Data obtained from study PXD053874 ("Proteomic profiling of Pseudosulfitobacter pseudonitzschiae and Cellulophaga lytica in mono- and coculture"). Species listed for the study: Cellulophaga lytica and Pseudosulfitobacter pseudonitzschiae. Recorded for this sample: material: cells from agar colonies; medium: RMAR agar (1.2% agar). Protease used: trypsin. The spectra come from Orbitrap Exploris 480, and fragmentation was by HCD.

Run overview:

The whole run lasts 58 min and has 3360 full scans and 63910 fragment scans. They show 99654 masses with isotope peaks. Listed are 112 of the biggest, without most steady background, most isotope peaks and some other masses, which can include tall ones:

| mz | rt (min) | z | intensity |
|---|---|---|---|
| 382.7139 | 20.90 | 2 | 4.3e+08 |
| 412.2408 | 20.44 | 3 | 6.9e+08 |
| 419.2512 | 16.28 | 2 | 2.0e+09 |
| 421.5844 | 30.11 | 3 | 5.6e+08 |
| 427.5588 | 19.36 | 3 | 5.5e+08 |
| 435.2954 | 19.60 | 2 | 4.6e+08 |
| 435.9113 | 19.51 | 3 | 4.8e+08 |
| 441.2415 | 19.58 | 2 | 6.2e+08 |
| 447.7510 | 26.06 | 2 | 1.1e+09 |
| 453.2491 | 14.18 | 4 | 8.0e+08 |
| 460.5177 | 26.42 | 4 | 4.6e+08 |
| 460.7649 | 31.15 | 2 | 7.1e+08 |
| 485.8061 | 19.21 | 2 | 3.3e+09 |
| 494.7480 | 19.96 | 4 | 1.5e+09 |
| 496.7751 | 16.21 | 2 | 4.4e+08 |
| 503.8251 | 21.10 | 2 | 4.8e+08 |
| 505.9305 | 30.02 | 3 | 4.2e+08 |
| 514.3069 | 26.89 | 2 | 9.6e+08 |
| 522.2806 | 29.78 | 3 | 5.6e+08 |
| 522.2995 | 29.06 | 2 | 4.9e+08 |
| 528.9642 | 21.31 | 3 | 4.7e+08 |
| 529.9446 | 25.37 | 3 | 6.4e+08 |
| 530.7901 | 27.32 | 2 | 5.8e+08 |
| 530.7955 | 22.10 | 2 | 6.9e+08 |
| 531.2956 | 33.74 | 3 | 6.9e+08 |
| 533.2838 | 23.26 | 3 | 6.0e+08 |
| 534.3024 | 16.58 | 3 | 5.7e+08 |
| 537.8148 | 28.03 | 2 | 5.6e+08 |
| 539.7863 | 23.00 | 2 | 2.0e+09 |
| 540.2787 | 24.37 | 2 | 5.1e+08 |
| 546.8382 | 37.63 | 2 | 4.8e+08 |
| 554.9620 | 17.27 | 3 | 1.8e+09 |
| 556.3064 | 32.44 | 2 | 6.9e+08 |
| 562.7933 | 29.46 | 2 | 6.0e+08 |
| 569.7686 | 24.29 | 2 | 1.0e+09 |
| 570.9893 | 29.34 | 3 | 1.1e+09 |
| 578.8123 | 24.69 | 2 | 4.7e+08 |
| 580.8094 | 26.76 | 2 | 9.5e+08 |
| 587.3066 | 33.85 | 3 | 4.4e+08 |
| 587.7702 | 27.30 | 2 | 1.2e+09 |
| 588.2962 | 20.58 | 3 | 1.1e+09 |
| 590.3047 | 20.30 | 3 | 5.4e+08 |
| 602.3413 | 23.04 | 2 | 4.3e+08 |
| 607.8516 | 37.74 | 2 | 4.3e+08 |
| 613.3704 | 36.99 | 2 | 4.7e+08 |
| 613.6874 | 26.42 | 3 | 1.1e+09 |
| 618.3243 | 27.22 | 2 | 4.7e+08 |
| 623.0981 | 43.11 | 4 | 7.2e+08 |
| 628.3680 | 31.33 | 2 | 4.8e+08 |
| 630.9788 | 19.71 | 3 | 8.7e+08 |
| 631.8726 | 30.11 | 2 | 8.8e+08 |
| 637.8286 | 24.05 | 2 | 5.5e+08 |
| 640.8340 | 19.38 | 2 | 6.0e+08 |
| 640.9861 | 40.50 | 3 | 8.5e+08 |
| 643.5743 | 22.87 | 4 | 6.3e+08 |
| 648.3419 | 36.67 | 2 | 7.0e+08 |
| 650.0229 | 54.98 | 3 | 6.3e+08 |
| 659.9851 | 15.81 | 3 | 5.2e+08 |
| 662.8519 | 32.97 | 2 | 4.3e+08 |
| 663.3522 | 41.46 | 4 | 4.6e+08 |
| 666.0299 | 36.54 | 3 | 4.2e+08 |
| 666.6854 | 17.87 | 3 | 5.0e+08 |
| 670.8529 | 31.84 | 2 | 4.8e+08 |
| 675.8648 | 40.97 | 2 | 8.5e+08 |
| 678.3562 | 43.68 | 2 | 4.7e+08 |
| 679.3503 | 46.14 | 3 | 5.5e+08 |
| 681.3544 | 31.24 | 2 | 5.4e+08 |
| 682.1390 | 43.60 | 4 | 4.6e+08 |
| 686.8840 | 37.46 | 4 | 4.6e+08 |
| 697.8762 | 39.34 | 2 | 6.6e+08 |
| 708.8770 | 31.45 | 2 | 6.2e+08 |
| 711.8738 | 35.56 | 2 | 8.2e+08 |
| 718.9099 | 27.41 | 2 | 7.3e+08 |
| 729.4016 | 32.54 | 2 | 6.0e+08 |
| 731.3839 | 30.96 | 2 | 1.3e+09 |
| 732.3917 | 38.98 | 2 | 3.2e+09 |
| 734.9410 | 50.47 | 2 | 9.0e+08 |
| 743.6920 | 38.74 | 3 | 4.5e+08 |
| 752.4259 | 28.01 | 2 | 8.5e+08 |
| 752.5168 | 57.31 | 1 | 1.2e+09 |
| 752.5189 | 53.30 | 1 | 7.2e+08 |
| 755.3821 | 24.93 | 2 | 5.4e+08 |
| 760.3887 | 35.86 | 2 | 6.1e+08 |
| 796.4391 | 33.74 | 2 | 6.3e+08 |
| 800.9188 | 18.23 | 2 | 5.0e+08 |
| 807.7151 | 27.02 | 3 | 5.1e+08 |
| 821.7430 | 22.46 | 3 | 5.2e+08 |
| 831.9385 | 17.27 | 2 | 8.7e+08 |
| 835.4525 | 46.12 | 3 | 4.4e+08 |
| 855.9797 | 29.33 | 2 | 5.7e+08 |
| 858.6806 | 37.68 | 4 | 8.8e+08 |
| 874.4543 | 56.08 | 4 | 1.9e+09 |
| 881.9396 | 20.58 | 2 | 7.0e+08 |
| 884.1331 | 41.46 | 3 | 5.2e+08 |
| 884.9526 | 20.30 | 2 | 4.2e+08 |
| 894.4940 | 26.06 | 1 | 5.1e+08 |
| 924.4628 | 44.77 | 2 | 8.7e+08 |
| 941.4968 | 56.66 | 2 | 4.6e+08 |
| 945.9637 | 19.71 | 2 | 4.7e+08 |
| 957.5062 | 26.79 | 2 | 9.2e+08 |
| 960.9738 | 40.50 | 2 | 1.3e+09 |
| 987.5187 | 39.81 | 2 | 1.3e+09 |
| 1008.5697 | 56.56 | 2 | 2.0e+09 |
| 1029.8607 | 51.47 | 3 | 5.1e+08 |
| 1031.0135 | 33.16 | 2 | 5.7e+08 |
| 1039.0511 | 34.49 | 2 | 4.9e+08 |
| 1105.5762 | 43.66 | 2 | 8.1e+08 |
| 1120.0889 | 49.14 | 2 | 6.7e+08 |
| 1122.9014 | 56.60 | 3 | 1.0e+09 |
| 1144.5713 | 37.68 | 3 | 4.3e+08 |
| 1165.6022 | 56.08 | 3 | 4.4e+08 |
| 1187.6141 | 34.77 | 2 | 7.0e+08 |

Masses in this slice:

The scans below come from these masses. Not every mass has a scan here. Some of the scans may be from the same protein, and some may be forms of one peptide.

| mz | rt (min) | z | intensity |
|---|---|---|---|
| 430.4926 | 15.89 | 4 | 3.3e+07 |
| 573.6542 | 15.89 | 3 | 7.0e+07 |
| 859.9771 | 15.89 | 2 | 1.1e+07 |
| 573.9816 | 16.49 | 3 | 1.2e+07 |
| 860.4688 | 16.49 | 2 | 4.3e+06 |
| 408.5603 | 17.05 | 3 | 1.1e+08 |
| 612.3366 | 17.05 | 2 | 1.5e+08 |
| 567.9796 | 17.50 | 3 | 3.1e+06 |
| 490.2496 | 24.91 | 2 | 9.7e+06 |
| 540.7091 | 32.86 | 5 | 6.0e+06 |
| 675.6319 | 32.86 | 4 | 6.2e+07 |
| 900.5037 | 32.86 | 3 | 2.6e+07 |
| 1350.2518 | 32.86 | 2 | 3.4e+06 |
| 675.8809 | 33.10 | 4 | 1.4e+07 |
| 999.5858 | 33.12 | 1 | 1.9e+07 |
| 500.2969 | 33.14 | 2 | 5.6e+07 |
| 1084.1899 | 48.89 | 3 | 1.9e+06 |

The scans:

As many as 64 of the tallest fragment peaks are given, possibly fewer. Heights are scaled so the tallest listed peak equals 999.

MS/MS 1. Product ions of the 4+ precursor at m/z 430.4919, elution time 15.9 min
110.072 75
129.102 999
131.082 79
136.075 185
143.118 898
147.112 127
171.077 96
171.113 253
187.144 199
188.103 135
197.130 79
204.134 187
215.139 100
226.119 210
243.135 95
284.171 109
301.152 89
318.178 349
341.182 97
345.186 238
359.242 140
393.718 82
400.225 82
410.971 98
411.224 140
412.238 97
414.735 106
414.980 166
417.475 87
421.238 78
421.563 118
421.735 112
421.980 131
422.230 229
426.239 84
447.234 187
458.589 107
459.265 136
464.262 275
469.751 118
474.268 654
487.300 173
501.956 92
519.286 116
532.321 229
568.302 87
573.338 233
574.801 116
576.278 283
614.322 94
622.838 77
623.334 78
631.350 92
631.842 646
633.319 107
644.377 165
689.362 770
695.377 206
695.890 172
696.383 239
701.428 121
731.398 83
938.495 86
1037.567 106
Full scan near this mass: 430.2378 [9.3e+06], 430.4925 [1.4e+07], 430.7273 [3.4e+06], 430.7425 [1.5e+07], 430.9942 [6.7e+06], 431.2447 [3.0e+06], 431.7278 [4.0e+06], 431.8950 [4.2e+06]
Best hit: NTIKPQVDKYTINGK, 99%
Peak annotations:
129.102  y1-H2O+
136.075  Y immonium
147.112  y1+
188.103  a2+
204.134  y2+
301.152  y3-NH3+
318.178  y3+
412.238  y7++
421.563  y11+++
426.239  prec-NH3++++
464.262  y12+++
469.751  y8++
501.956  y13+++
519.286  y9++
574.801  y10-NH3++
622.838  y11-H2O++
623.334  y11-NH3++
631.842  y11++
695.377  y6+
695.890  y12++
938.495  y8+
1037.567  y9+
Likely co-fragmented peptide: ESAVDAIR, 2+, precursor 430.73. Ions: y3+ 359.242, y4+ 474.268, y5+ 573.338, y6+ 644.377

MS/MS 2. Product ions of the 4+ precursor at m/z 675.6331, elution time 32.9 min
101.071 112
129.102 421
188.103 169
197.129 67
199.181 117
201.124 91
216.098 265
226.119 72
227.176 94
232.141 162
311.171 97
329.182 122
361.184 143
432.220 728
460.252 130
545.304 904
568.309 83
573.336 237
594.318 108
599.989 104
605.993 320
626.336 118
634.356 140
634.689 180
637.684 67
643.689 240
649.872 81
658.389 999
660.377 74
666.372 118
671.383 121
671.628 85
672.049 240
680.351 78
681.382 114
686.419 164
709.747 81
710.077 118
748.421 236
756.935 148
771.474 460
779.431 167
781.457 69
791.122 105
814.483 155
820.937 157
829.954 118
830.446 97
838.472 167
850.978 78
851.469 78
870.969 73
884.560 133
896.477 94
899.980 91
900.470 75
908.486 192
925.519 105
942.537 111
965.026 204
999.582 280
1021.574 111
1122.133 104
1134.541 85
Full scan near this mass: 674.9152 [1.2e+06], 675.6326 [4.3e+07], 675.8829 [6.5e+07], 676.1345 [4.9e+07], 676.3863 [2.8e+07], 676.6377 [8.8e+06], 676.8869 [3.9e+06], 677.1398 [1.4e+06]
Compared with scan 1, the neutral mass is about 980.56 Da heavier. Moved by the same mass, divided by the ion's charge: scan 1's y11++ to 1122.133 (y20++ here), y11+++ to 748.421 (y20+++ here), y12+++ to 791.122 (y21+++ here).
Best hit: NTIKPQVDKYTINGKDIILLAEGR, 99%
Peak annotations:
101.071  Q immonium
188.103  a2+
199.181  int II-CO
216.098  b2+
226.119  int PQ
227.176  int II
232.141  y2+
311.171  b3-H2O+
329.182  b3+
361.184  y3+
432.220  y4+
545.304  y5+
568.309  int PQVDK
594.318  b10++
605.993  b16+++
643.689  b17+++
649.872  y12++
658.389  y6+
671.383  prec-NH3++++
671.628  prec-NH3++++ isotope
681.382  b18+++
748.421  y20+++
756.935  y14++
771.474  y7+
781.457  b7+
791.122  y21+++
829.954  y15-NH3++
838.472  y15++
850.978  b15++
884.560  y8+
896.477  b8+
899.980  b16-NH3++
908.486  b16++
965.026  b17++
999.582  y9+
1021.574  b18++
1122.133  y20++
Likely co-fragmented peptide: QNLKGSYDEVKPVVTVQQILNAQK, 4+, precursor 675.63. Ions: y4+ 460.252, y5+ 573.336, y6+ 686.419, y7+ 814.483, y8+ 942.537, b10+ 1134.541

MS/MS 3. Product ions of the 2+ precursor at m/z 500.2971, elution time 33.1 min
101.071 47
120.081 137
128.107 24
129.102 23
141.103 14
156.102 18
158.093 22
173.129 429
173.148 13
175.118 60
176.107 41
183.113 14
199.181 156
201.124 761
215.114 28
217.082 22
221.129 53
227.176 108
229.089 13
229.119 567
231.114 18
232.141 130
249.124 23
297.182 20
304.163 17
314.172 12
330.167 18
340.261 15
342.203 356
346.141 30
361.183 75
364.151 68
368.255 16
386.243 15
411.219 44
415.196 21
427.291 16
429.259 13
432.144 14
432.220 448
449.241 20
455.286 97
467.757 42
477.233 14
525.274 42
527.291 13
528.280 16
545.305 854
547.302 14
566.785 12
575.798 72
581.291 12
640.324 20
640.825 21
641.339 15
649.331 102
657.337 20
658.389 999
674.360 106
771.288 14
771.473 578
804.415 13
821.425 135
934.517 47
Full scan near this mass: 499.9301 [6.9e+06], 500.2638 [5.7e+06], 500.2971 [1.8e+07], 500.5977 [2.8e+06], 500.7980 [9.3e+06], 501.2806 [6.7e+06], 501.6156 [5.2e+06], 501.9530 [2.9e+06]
Against scan 2, the neutral mass is about 1699.92 Da lighter. The peaks in common include that scan's y2+, y3+, y4+, y5+, y6+ and y7+.
Best hit: DIILLAEGR, 99%
Peak annotations:
158.093  y1-NH3+
175.118  y1+
199.181  int II-CO
201.124  a2+
215.114  y2-NH3+
227.176  int II
229.119  b2+
232.141  y2+
314.172  int LAE
340.261  int IIL
342.203  b3+
361.183  y3+
386.243  y7++
415.196  y4-NH3+
427.291  a4+
432.220  y4+
455.286  b4+
527.291  y5-H2O+
528.280  y5-NH3+
545.305  y5+
658.389  y6+
771.473  y7+
Likely co-fragmented peptide: TVFTDLFQNKER, 3+, precursor 499.93. Ions: y2+ 304.163, b4+ 449.241, y5+ 674.360, y6+ 821.425, y7+ 934.517

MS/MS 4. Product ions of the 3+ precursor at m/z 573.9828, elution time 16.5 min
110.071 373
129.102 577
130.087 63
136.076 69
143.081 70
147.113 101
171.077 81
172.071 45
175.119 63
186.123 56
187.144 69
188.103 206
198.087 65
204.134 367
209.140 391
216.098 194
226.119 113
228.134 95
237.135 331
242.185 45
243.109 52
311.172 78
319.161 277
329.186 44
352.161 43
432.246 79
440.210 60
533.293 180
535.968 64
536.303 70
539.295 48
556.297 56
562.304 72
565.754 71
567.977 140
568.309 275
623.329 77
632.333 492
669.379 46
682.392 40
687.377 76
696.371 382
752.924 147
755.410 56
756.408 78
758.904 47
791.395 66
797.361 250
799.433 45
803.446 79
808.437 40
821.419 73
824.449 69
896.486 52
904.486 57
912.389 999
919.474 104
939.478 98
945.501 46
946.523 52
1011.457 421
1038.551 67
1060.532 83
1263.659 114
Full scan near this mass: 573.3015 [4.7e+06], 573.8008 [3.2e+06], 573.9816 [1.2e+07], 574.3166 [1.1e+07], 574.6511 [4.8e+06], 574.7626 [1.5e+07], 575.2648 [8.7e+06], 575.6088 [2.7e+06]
Compared with scan 1, the neutral mass is about 0.99 Da heavier. Recurring here: scan 1's y1+ and y2+. Shifted by that mass, divided by the ion's charge: that scan's y3+ to 319.161, y8+ to 939.478, y9+ to 1038.551, y11++ to 632.333.
Best hit: NTIKPQVDKYTIN[+0.9840]GK, 99%
Peak annotations:
129.102  y1-H2O+
130.087  y1-NH3+
136.076  Y immonium
147.113  y1+
186.123  y2-H2O+
188.103  a2+
198.087  b2-H2O+
204.134  y2+
216.098  b2+
226.119  int PQ
228.134  int QV
242.185  int IK
311.172  b3-H2O+
319.161  y3+
432.246  y4+
533.293  y5+
535.968  y14+++
536.303  y14+++ isotope
567.977  prec-H2O+++
568.309  prec-NH3+++
623.329  y11-H2O++
632.333  y11++
682.392  b6+
687.377  y12-H2O++
752.924  y13++
758.904  b13++
803.446  y14++
824.449  y7+
896.486  b8+
939.478  y8+
1038.551  y9+
1263.659  y11+

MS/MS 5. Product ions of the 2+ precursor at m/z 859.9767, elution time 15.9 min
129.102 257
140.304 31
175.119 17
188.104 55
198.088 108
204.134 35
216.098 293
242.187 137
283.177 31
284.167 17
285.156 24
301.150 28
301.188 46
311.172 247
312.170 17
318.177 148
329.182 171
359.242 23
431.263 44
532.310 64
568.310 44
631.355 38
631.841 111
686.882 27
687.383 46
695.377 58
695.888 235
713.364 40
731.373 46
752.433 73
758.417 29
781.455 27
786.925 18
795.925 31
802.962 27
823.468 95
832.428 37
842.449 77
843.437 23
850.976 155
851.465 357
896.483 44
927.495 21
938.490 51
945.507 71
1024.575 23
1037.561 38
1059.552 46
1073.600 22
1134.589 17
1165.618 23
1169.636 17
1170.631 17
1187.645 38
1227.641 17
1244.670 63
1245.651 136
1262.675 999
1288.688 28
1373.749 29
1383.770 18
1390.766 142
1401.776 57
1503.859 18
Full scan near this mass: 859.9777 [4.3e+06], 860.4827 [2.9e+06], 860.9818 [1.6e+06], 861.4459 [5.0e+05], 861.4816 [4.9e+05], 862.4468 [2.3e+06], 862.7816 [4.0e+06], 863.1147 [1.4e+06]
The same neutral mass as scan 1, in a different charge state and at about the same time. Recurring here: scan 1's y2+, y3+, y6+, y8+, y9+, y11++ and y12++.
Best hit: NTIKPQVDKYTINGK, 99%
Peak annotations:
129.102  y1-H2O+
188.104  a2+
198.088  b2-H2O+
204.134  y2+
216.098  b2+
242.187  int IK
285.156  int ING
301.150  y3-NH3+
301.188  a3+
311.172  b3-H2O+
318.177  y3+
329.182  b3+
431.263  y4+
532.310  y5+
568.310  int PQVDK
631.841  y11++
686.882  y12-H2O++
687.383  y12-NH3++
695.377  y6+
695.888  y12++
731.373  int PQVDKY
752.433  y13++
758.417  b13++
781.455  b7+
786.925  b14++
802.962  y14++
823.468  y7+
850.976  prec-H2O++
851.465  prec-NH3++
896.483  b8+
938.490  y8+
1024.575  b9+
1037.561  y9+
1165.618  y10+
1169.636  b10-H2O+
1170.631  b10-NH3+
1187.645  b10+
1244.670  y11-H2O+
1245.651  y11-NH3+
1262.675  y11+
1288.688  b11+
1373.749  y12-NH3+
1383.770  b12-H2O+
1390.766  y12+
1401.776  b12+
1503.859  y13+

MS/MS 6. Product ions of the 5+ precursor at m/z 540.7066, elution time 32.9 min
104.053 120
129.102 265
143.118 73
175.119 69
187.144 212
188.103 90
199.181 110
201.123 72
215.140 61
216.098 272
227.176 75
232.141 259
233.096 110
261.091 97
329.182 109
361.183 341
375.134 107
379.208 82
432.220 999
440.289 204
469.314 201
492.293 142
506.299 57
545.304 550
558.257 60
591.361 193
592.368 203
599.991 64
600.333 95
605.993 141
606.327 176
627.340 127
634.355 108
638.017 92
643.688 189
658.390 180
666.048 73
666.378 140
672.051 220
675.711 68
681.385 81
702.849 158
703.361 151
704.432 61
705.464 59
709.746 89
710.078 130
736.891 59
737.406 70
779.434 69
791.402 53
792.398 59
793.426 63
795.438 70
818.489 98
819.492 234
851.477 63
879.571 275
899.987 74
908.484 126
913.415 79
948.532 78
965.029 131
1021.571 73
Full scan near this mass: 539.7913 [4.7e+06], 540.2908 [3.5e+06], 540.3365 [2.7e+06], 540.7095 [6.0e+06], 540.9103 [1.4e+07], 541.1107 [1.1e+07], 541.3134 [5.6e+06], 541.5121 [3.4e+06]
Same neutral mass as scan 2, at another charge and at about the same time. Recurring here: that scan's b17+++, b18++, b18+++, y2+, y3+, y4+, y5+ and y6+.
Best hit: NTIKPQVDKYTINGKDIILLAEGR, 90%
Peak annotations:
175.119  y1+
187.144  int TI-CO
188.103  a2+
199.181  int II-CO
215.140  int TI
216.098  b2+
227.176  int II
232.141  y2+
329.182  b3+
361.183  y3+
432.220  y4+
440.289  int TIKP
506.299  int KYTI
545.304  y5+
605.993  b16+++
606.327  b16+++ isotope
643.688  b17+++
658.390  y6+
681.385  b18+++
908.484  b16++
965.029  b17++
1021.571  b18++
Likely co-fragmented peptide: MENIVIGFR, 2+, precursor 539.79. Ions: b2+ 261.091, b3+ 375.134, y3+ 379.208, y4+ 492.293, y5+ 591.361, y7+ 818.489

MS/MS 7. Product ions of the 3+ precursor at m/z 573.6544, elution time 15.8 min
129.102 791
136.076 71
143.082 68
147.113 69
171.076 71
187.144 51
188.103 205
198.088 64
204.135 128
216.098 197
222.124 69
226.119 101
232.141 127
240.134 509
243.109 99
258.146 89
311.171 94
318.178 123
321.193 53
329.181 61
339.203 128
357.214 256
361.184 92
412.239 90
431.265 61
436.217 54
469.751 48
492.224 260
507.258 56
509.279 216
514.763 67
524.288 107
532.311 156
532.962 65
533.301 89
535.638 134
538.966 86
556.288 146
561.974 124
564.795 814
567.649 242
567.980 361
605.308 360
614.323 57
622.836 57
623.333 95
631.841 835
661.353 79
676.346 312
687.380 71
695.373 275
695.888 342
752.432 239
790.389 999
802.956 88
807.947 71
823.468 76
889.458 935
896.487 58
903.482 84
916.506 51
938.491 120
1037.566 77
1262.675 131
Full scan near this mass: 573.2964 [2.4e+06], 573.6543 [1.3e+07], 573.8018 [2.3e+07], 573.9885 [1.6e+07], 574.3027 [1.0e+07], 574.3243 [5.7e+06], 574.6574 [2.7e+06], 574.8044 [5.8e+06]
The same neutral mass as scan 5, at another charge and at about the same time. Recurring here: that scan's y7+, y8+, y9+, y11+, y11++, y12++, y13++ and y14++.
Best hit: NTIKPQVDKYTINGK, 99%
Peak annotations:
129.102  y1-H2O+
136.076  Y immonium
147.113  y1+
188.103  a2+
198.088  b2-H2O+
204.135  y2+
216.098  b2+
258.146  y5-NH3++
311.171  b3-H2O+
318.178  y3+
329.181  b3+
412.239  y7++
431.265  y4+
469.751  y8++
532.311  y5+
535.638  y14+++
567.649  prec-H2O+++
567.980  prec-NH3+++
622.836  y11-H2O++
623.333  y11-NH3++
631.841  y11++
687.380  y12-NH3++
695.373  y6+
695.888  y12++
752.432  y13++
802.956  y14++
823.468  y7+
896.487  b8+
938.491  y8+
1037.566  y9+
1262.675  y11+
Likely co-fragmented peptide: EKVNALMEGR, 2+, precursor 573.80. Ions: y2+ 232.141, b3+ 357.214, y3+ 361.184, y4+ 492.224, y5+ 605.308, y6+ 676.346, y7+ 790.389, y8+ 889.458

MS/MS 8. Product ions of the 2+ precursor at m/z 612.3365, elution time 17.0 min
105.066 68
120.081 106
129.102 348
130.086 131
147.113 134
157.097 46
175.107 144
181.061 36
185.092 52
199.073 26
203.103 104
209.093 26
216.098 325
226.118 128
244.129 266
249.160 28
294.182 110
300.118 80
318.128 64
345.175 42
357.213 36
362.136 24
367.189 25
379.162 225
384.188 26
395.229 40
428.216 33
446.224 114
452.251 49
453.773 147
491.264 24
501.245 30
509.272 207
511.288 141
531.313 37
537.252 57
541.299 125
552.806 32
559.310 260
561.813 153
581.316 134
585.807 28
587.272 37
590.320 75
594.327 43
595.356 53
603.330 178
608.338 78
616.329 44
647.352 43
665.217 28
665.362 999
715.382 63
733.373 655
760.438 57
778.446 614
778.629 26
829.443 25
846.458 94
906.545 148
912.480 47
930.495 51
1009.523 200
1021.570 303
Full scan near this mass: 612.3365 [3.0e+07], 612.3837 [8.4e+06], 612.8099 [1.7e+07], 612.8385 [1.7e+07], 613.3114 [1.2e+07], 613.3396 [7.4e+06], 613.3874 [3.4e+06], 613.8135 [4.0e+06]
Best hit: TTDKIGVGGTFK, 99%
Peak annotations:
120.081  F immonium
129.102  y1-H2O+
130.086  y1-NH3+
147.113  y1+
157.097  int GV
175.107  a2+
185.092  b2-H2O+
203.103  b2+
244.129  int DK
294.182  y2+
300.118  b3-H2O+
318.128  b3+
345.175  int TDK
357.213  int DKI
395.229  y3+
428.216  b4-H2O+
446.224  b4+
452.251  y4+
453.773  y9++
491.264  y5-H2O+
509.272  y5+
511.288  y10++
531.313  a5+
541.299  b5-H2O+
552.806  y11-H2O++
559.310  b5+
561.813  y11++
603.330  prec-H2O++
608.338  y6+
616.329  b6+
647.352  y7-H2O+
665.362  y7+
760.438  y8-H2O+
778.446  y8+
829.443  b9+
906.545  y9+
912.480  b10-H2O+
930.495  b10+
1021.570  y10+
Likely co-fragmented peptide: SQYIPVSSTDK, 2+, precursor 612.81. Ions: b2+ 216.098, b3+ 379.162, y5+ 537.252, y7+ 733.373, y8+ 846.458, y9+ 1009.523

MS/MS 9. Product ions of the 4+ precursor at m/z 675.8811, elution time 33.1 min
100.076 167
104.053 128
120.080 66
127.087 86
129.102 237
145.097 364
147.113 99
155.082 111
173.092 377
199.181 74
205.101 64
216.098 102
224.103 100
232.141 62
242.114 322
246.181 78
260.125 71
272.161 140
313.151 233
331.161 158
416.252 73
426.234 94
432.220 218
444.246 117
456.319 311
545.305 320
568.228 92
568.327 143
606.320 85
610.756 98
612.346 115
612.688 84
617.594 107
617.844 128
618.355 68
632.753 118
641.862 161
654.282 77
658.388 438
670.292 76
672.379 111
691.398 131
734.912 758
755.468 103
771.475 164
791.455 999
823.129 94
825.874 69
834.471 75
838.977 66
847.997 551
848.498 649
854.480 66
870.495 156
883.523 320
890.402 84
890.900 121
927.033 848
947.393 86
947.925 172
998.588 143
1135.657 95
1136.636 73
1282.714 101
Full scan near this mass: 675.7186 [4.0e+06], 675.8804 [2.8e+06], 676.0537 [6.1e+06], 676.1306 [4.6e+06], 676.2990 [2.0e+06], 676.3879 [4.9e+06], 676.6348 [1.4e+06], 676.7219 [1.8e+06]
Compared with scan 2, the neutral mass is about 0.99 Da heavier. Shared peaks include scan 2's b2+, y2+, y4+, y5+, y6+ and y7+. Moved by the same mass, divided by the ion's charge: scan 2's b16+++ to 606.320, y15++ to 838.977, y21+++ to 791.455.
Best hit: NTIKPQVDKYTIN[+0.9840]GKDIILLAEGR, 75%
Peak annotations:
216.098  b2+
232.141  y2+
432.220  y4+
545.305  y5+
606.320  b16+++
641.862  y12-NH3++
658.388  y6+
771.475  y7+
791.455  y21+++
838.977  y15++
1282.714  y12-NH3+

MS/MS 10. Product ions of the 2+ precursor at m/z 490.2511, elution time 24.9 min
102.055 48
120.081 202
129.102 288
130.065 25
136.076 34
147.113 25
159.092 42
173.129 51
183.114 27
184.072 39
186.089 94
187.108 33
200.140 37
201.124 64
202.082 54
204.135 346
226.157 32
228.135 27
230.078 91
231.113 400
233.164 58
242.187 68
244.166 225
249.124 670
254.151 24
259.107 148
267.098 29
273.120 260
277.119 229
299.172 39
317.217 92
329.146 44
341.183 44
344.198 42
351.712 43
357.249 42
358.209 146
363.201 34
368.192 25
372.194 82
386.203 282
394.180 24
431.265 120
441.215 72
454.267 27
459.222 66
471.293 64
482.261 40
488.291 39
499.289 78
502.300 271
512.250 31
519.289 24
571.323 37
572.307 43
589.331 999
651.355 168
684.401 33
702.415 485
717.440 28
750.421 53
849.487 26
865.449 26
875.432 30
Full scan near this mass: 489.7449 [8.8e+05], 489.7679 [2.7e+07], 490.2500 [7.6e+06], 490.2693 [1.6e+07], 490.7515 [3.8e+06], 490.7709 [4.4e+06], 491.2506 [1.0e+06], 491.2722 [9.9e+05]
Best hit: NDVYMLPK, 90%
Peak annotations:
129.102  y1-H2O+
136.076  Y immonium
147.113  y1+
202.082  a2+
226.157  y2-H2O+
230.078  b2+
244.166  y2+
329.146  b3+
357.249  y3+
488.291  y4+
651.355  y5+
750.421  y6+
865.449  y7+
Likely co-fragmented peptide: EFLSANIKG, 2+, precursor 489.77. Ions: y2+ 204.135, b2+ 277.119, y3+ 317.217, y4+ 431.265, y5+ 502.300, y6+ 589.331, y7+ 702.415, y8+ 849.487

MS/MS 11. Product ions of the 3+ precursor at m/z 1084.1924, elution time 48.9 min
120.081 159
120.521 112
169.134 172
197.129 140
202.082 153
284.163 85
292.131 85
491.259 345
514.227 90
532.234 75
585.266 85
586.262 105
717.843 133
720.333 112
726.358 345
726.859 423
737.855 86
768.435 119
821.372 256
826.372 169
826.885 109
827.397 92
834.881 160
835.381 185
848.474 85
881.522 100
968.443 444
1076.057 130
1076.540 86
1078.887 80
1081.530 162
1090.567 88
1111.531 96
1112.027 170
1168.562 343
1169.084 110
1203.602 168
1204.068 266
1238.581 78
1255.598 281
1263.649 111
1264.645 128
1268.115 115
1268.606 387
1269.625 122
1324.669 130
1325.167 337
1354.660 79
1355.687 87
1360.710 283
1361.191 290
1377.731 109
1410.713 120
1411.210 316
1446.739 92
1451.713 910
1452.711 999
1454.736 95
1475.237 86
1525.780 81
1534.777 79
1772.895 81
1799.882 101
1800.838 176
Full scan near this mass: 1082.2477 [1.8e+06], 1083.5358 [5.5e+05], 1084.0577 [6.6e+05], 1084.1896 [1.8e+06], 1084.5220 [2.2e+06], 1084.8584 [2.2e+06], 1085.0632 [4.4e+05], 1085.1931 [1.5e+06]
Best hit: SNTGATALEALNGTEFSIPVSSLFTNDGTGTR with a sodium ion in place of a proton (+21.982 Da) (unlocalised), 90%
Peak annotations:
120.081  F immonium
169.134  int PV-CO
197.129  int PV
202.082  b2+
284.163  int PVS
491.259  y5+
514.227  b6-H2O+
532.234  b6+
585.266  b7-H2O+
717.843  y14-NH3++
720.333  y7+
726.358  y14++
726.859  y14++ isotope
821.372  y8+
827.397  b9-H2O+
968.443  y9+
1081.530  y10+
1111.531  y21++
1112.027  y21++ isotope
1168.562  y11+
1203.602  y23++
1238.581  y12-NH3+
1255.598  y12+
1268.115  y24++
1324.669  y25++
1325.167  y25++ isotope
1354.660  y13+
1410.713  y27++
1411.210  y27++ isotope
1451.713  y14+
1452.711  y14+ isotope

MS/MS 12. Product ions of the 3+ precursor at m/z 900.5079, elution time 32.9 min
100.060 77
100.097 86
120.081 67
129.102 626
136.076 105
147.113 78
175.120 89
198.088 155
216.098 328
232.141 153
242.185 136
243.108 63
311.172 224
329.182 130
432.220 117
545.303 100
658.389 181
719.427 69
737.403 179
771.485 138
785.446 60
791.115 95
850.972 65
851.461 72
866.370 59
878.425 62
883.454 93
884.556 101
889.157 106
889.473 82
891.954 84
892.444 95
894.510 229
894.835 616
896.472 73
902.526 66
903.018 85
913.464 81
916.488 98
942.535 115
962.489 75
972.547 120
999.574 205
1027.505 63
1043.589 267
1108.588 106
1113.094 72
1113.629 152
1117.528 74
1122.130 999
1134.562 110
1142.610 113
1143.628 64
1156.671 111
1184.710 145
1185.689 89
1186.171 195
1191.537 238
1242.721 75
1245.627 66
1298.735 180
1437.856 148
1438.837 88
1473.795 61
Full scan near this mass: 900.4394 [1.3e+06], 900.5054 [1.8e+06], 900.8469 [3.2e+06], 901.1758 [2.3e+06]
The same neutral mass as scan 2, at another charge and at about the same time. Shared peaks include scan 2's y4+, y5+, y6+, y7+, y8+, y9+, y20++ and y21+++.
Best hit: NTIKPQVDKYTINGKDIILLAEGR, 99%
Peak annotations:
136.076  Y immonium
175.120  y1+
198.088  b2-H2O+
216.098  b2+
232.141  y2+
242.185  int IK
311.172  b3-H2O+
329.182  b3+
432.220  y4+
545.303  y5+
658.389  y6+
771.485  y7+
791.115  y21+++
850.972  b15++
884.556  y8+
894.510  prec-H2O+++
894.835  prec-NH3+++
896.472  b8+
902.526  y16++
999.574  y9+
1113.629  y20-NH3++
1122.130  y20++
1184.710  y11+
1186.171  y21++
1242.721  y22++
1298.735  y12+

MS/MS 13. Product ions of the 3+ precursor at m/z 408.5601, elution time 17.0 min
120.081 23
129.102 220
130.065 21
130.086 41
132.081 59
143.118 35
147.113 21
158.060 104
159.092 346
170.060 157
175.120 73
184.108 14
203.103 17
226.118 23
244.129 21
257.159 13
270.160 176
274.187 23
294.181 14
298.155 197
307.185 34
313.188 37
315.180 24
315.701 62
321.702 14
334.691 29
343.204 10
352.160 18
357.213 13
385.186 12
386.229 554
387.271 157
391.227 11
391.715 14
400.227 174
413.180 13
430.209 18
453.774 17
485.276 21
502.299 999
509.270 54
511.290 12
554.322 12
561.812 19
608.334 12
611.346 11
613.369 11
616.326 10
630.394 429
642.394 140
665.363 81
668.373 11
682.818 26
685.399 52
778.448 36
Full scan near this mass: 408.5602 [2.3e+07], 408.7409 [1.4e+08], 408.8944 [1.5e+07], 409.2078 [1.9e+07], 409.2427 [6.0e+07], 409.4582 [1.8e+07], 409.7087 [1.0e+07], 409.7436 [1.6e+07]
The same neutral mass as scan 8, in a different charge state and at about the same time. Recurring here: scan 8's y2+, y5+, y6+, y7+, y8+, y9++, y10++ and y11++.
Best hit: TTDKIGVGGTFK, 90%
Peak annotations:
120.081  F immonium
129.102  y1-H2O+
130.086  y1-NH3+
147.113  y1+
203.103  b2+
294.181  y2+
453.774  y9++
509.270  y5+
511.290  y10++
561.812  y11++
608.334  y6+
616.326  b6+
665.363  y7+
778.448  y8+

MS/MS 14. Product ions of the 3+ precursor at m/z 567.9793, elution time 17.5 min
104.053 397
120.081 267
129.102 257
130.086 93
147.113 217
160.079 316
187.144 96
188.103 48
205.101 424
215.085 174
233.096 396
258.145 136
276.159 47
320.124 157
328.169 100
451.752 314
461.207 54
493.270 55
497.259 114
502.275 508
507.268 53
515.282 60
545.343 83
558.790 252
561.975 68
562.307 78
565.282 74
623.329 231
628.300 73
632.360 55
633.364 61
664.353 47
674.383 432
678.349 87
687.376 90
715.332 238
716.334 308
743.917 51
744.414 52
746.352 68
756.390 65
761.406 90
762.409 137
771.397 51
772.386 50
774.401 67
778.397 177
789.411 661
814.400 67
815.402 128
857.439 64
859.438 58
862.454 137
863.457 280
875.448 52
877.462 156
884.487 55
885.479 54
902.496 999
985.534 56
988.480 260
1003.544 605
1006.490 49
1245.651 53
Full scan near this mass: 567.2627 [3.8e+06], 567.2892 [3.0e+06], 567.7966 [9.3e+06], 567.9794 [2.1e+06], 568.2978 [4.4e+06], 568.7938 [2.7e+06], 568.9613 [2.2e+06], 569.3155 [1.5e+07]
Best hit: NTIKPQVDKYTIN[-17.0265]GK, 35%
Peak annotations:
129.102  y1-H2O+
130.086  y1-NH3+
147.113  y1+
188.103  a2+
258.145  y5++
515.282  y5+
561.975  prec-H2O+++
562.307  prec-NH3+++
623.329  y11++
678.349  y6+
687.376  y12++
743.917  y13++
744.414  y13++ isotope
789.411  y7-NH3+
1245.651  y11+

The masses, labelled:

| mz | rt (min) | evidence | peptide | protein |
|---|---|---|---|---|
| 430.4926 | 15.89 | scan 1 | NTIKPQVDKYTINGK | ahcY |
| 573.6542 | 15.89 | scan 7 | NTIKPQVDKYTINGK | ahcY |
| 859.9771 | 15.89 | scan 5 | NTIKPQVDKYTINGK | ahcY |
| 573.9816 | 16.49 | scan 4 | NTIKPQVDKYTIN[+0.9840]GK | ahcY |
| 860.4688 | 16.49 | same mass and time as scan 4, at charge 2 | NTIKPQVDKYTIN[+0.9840]GK | ahcY |
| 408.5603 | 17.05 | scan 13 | TTDKIGVGGTFK | YceI family protein (F0RI64) |
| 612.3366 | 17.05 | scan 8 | TTDKIGVGGTFK | YceI family protein (F0RI64) |
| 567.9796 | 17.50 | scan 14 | NTIKPQVDKYTIN[-17.0265]GK (only a guess) | ahcY, if the peptide is right |
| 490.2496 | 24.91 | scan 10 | NDVYMLPK | ahcY |
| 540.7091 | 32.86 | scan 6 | NTIKPQVDKYTINGKDIILLAEGR | ahcY |
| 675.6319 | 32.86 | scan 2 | NTIKPQVDKYTINGKDIILLAEGR | ahcY |
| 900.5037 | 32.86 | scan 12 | NTIKPQVDKYTINGKDIILLAEGR | ahcY |
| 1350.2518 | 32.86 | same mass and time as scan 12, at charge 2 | NTIKPQVDKYTINGKDIILLAEGR | ahcY |
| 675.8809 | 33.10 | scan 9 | NTIKPQVDKYTIN[+0.9840]GKDIILLAEGR (uncertain) | ahcY, if the peptide is right |
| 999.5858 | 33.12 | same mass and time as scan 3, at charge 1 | DIILLAEGR | ahcY |
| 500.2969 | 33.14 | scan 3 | DIILLAEGR | ahcY |
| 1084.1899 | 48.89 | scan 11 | SNTGATALEALNGTEFSIPVSSLFTNDGTGTR, carrying a sodium ion in place of a proton (+21.982 Da) at an undetermined site | YceI family protein (F0RI64) |

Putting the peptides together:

- Scans 1, 2, 3, 4, 5, 6, 7, 10 and 12: 4 peptides of Adenosylhomocysteinase (ahcY, F0RE81). These scans cover residues 326-349 and 387-394 of its 438 residues. Scans 9 and 14 may belong here too.
- Scans 8, 11 and 13: 2 peptides of YceI family protein (Celly_2528, F0RI64). These scans cover residues 60-71 and 78-109 of its 215 residues.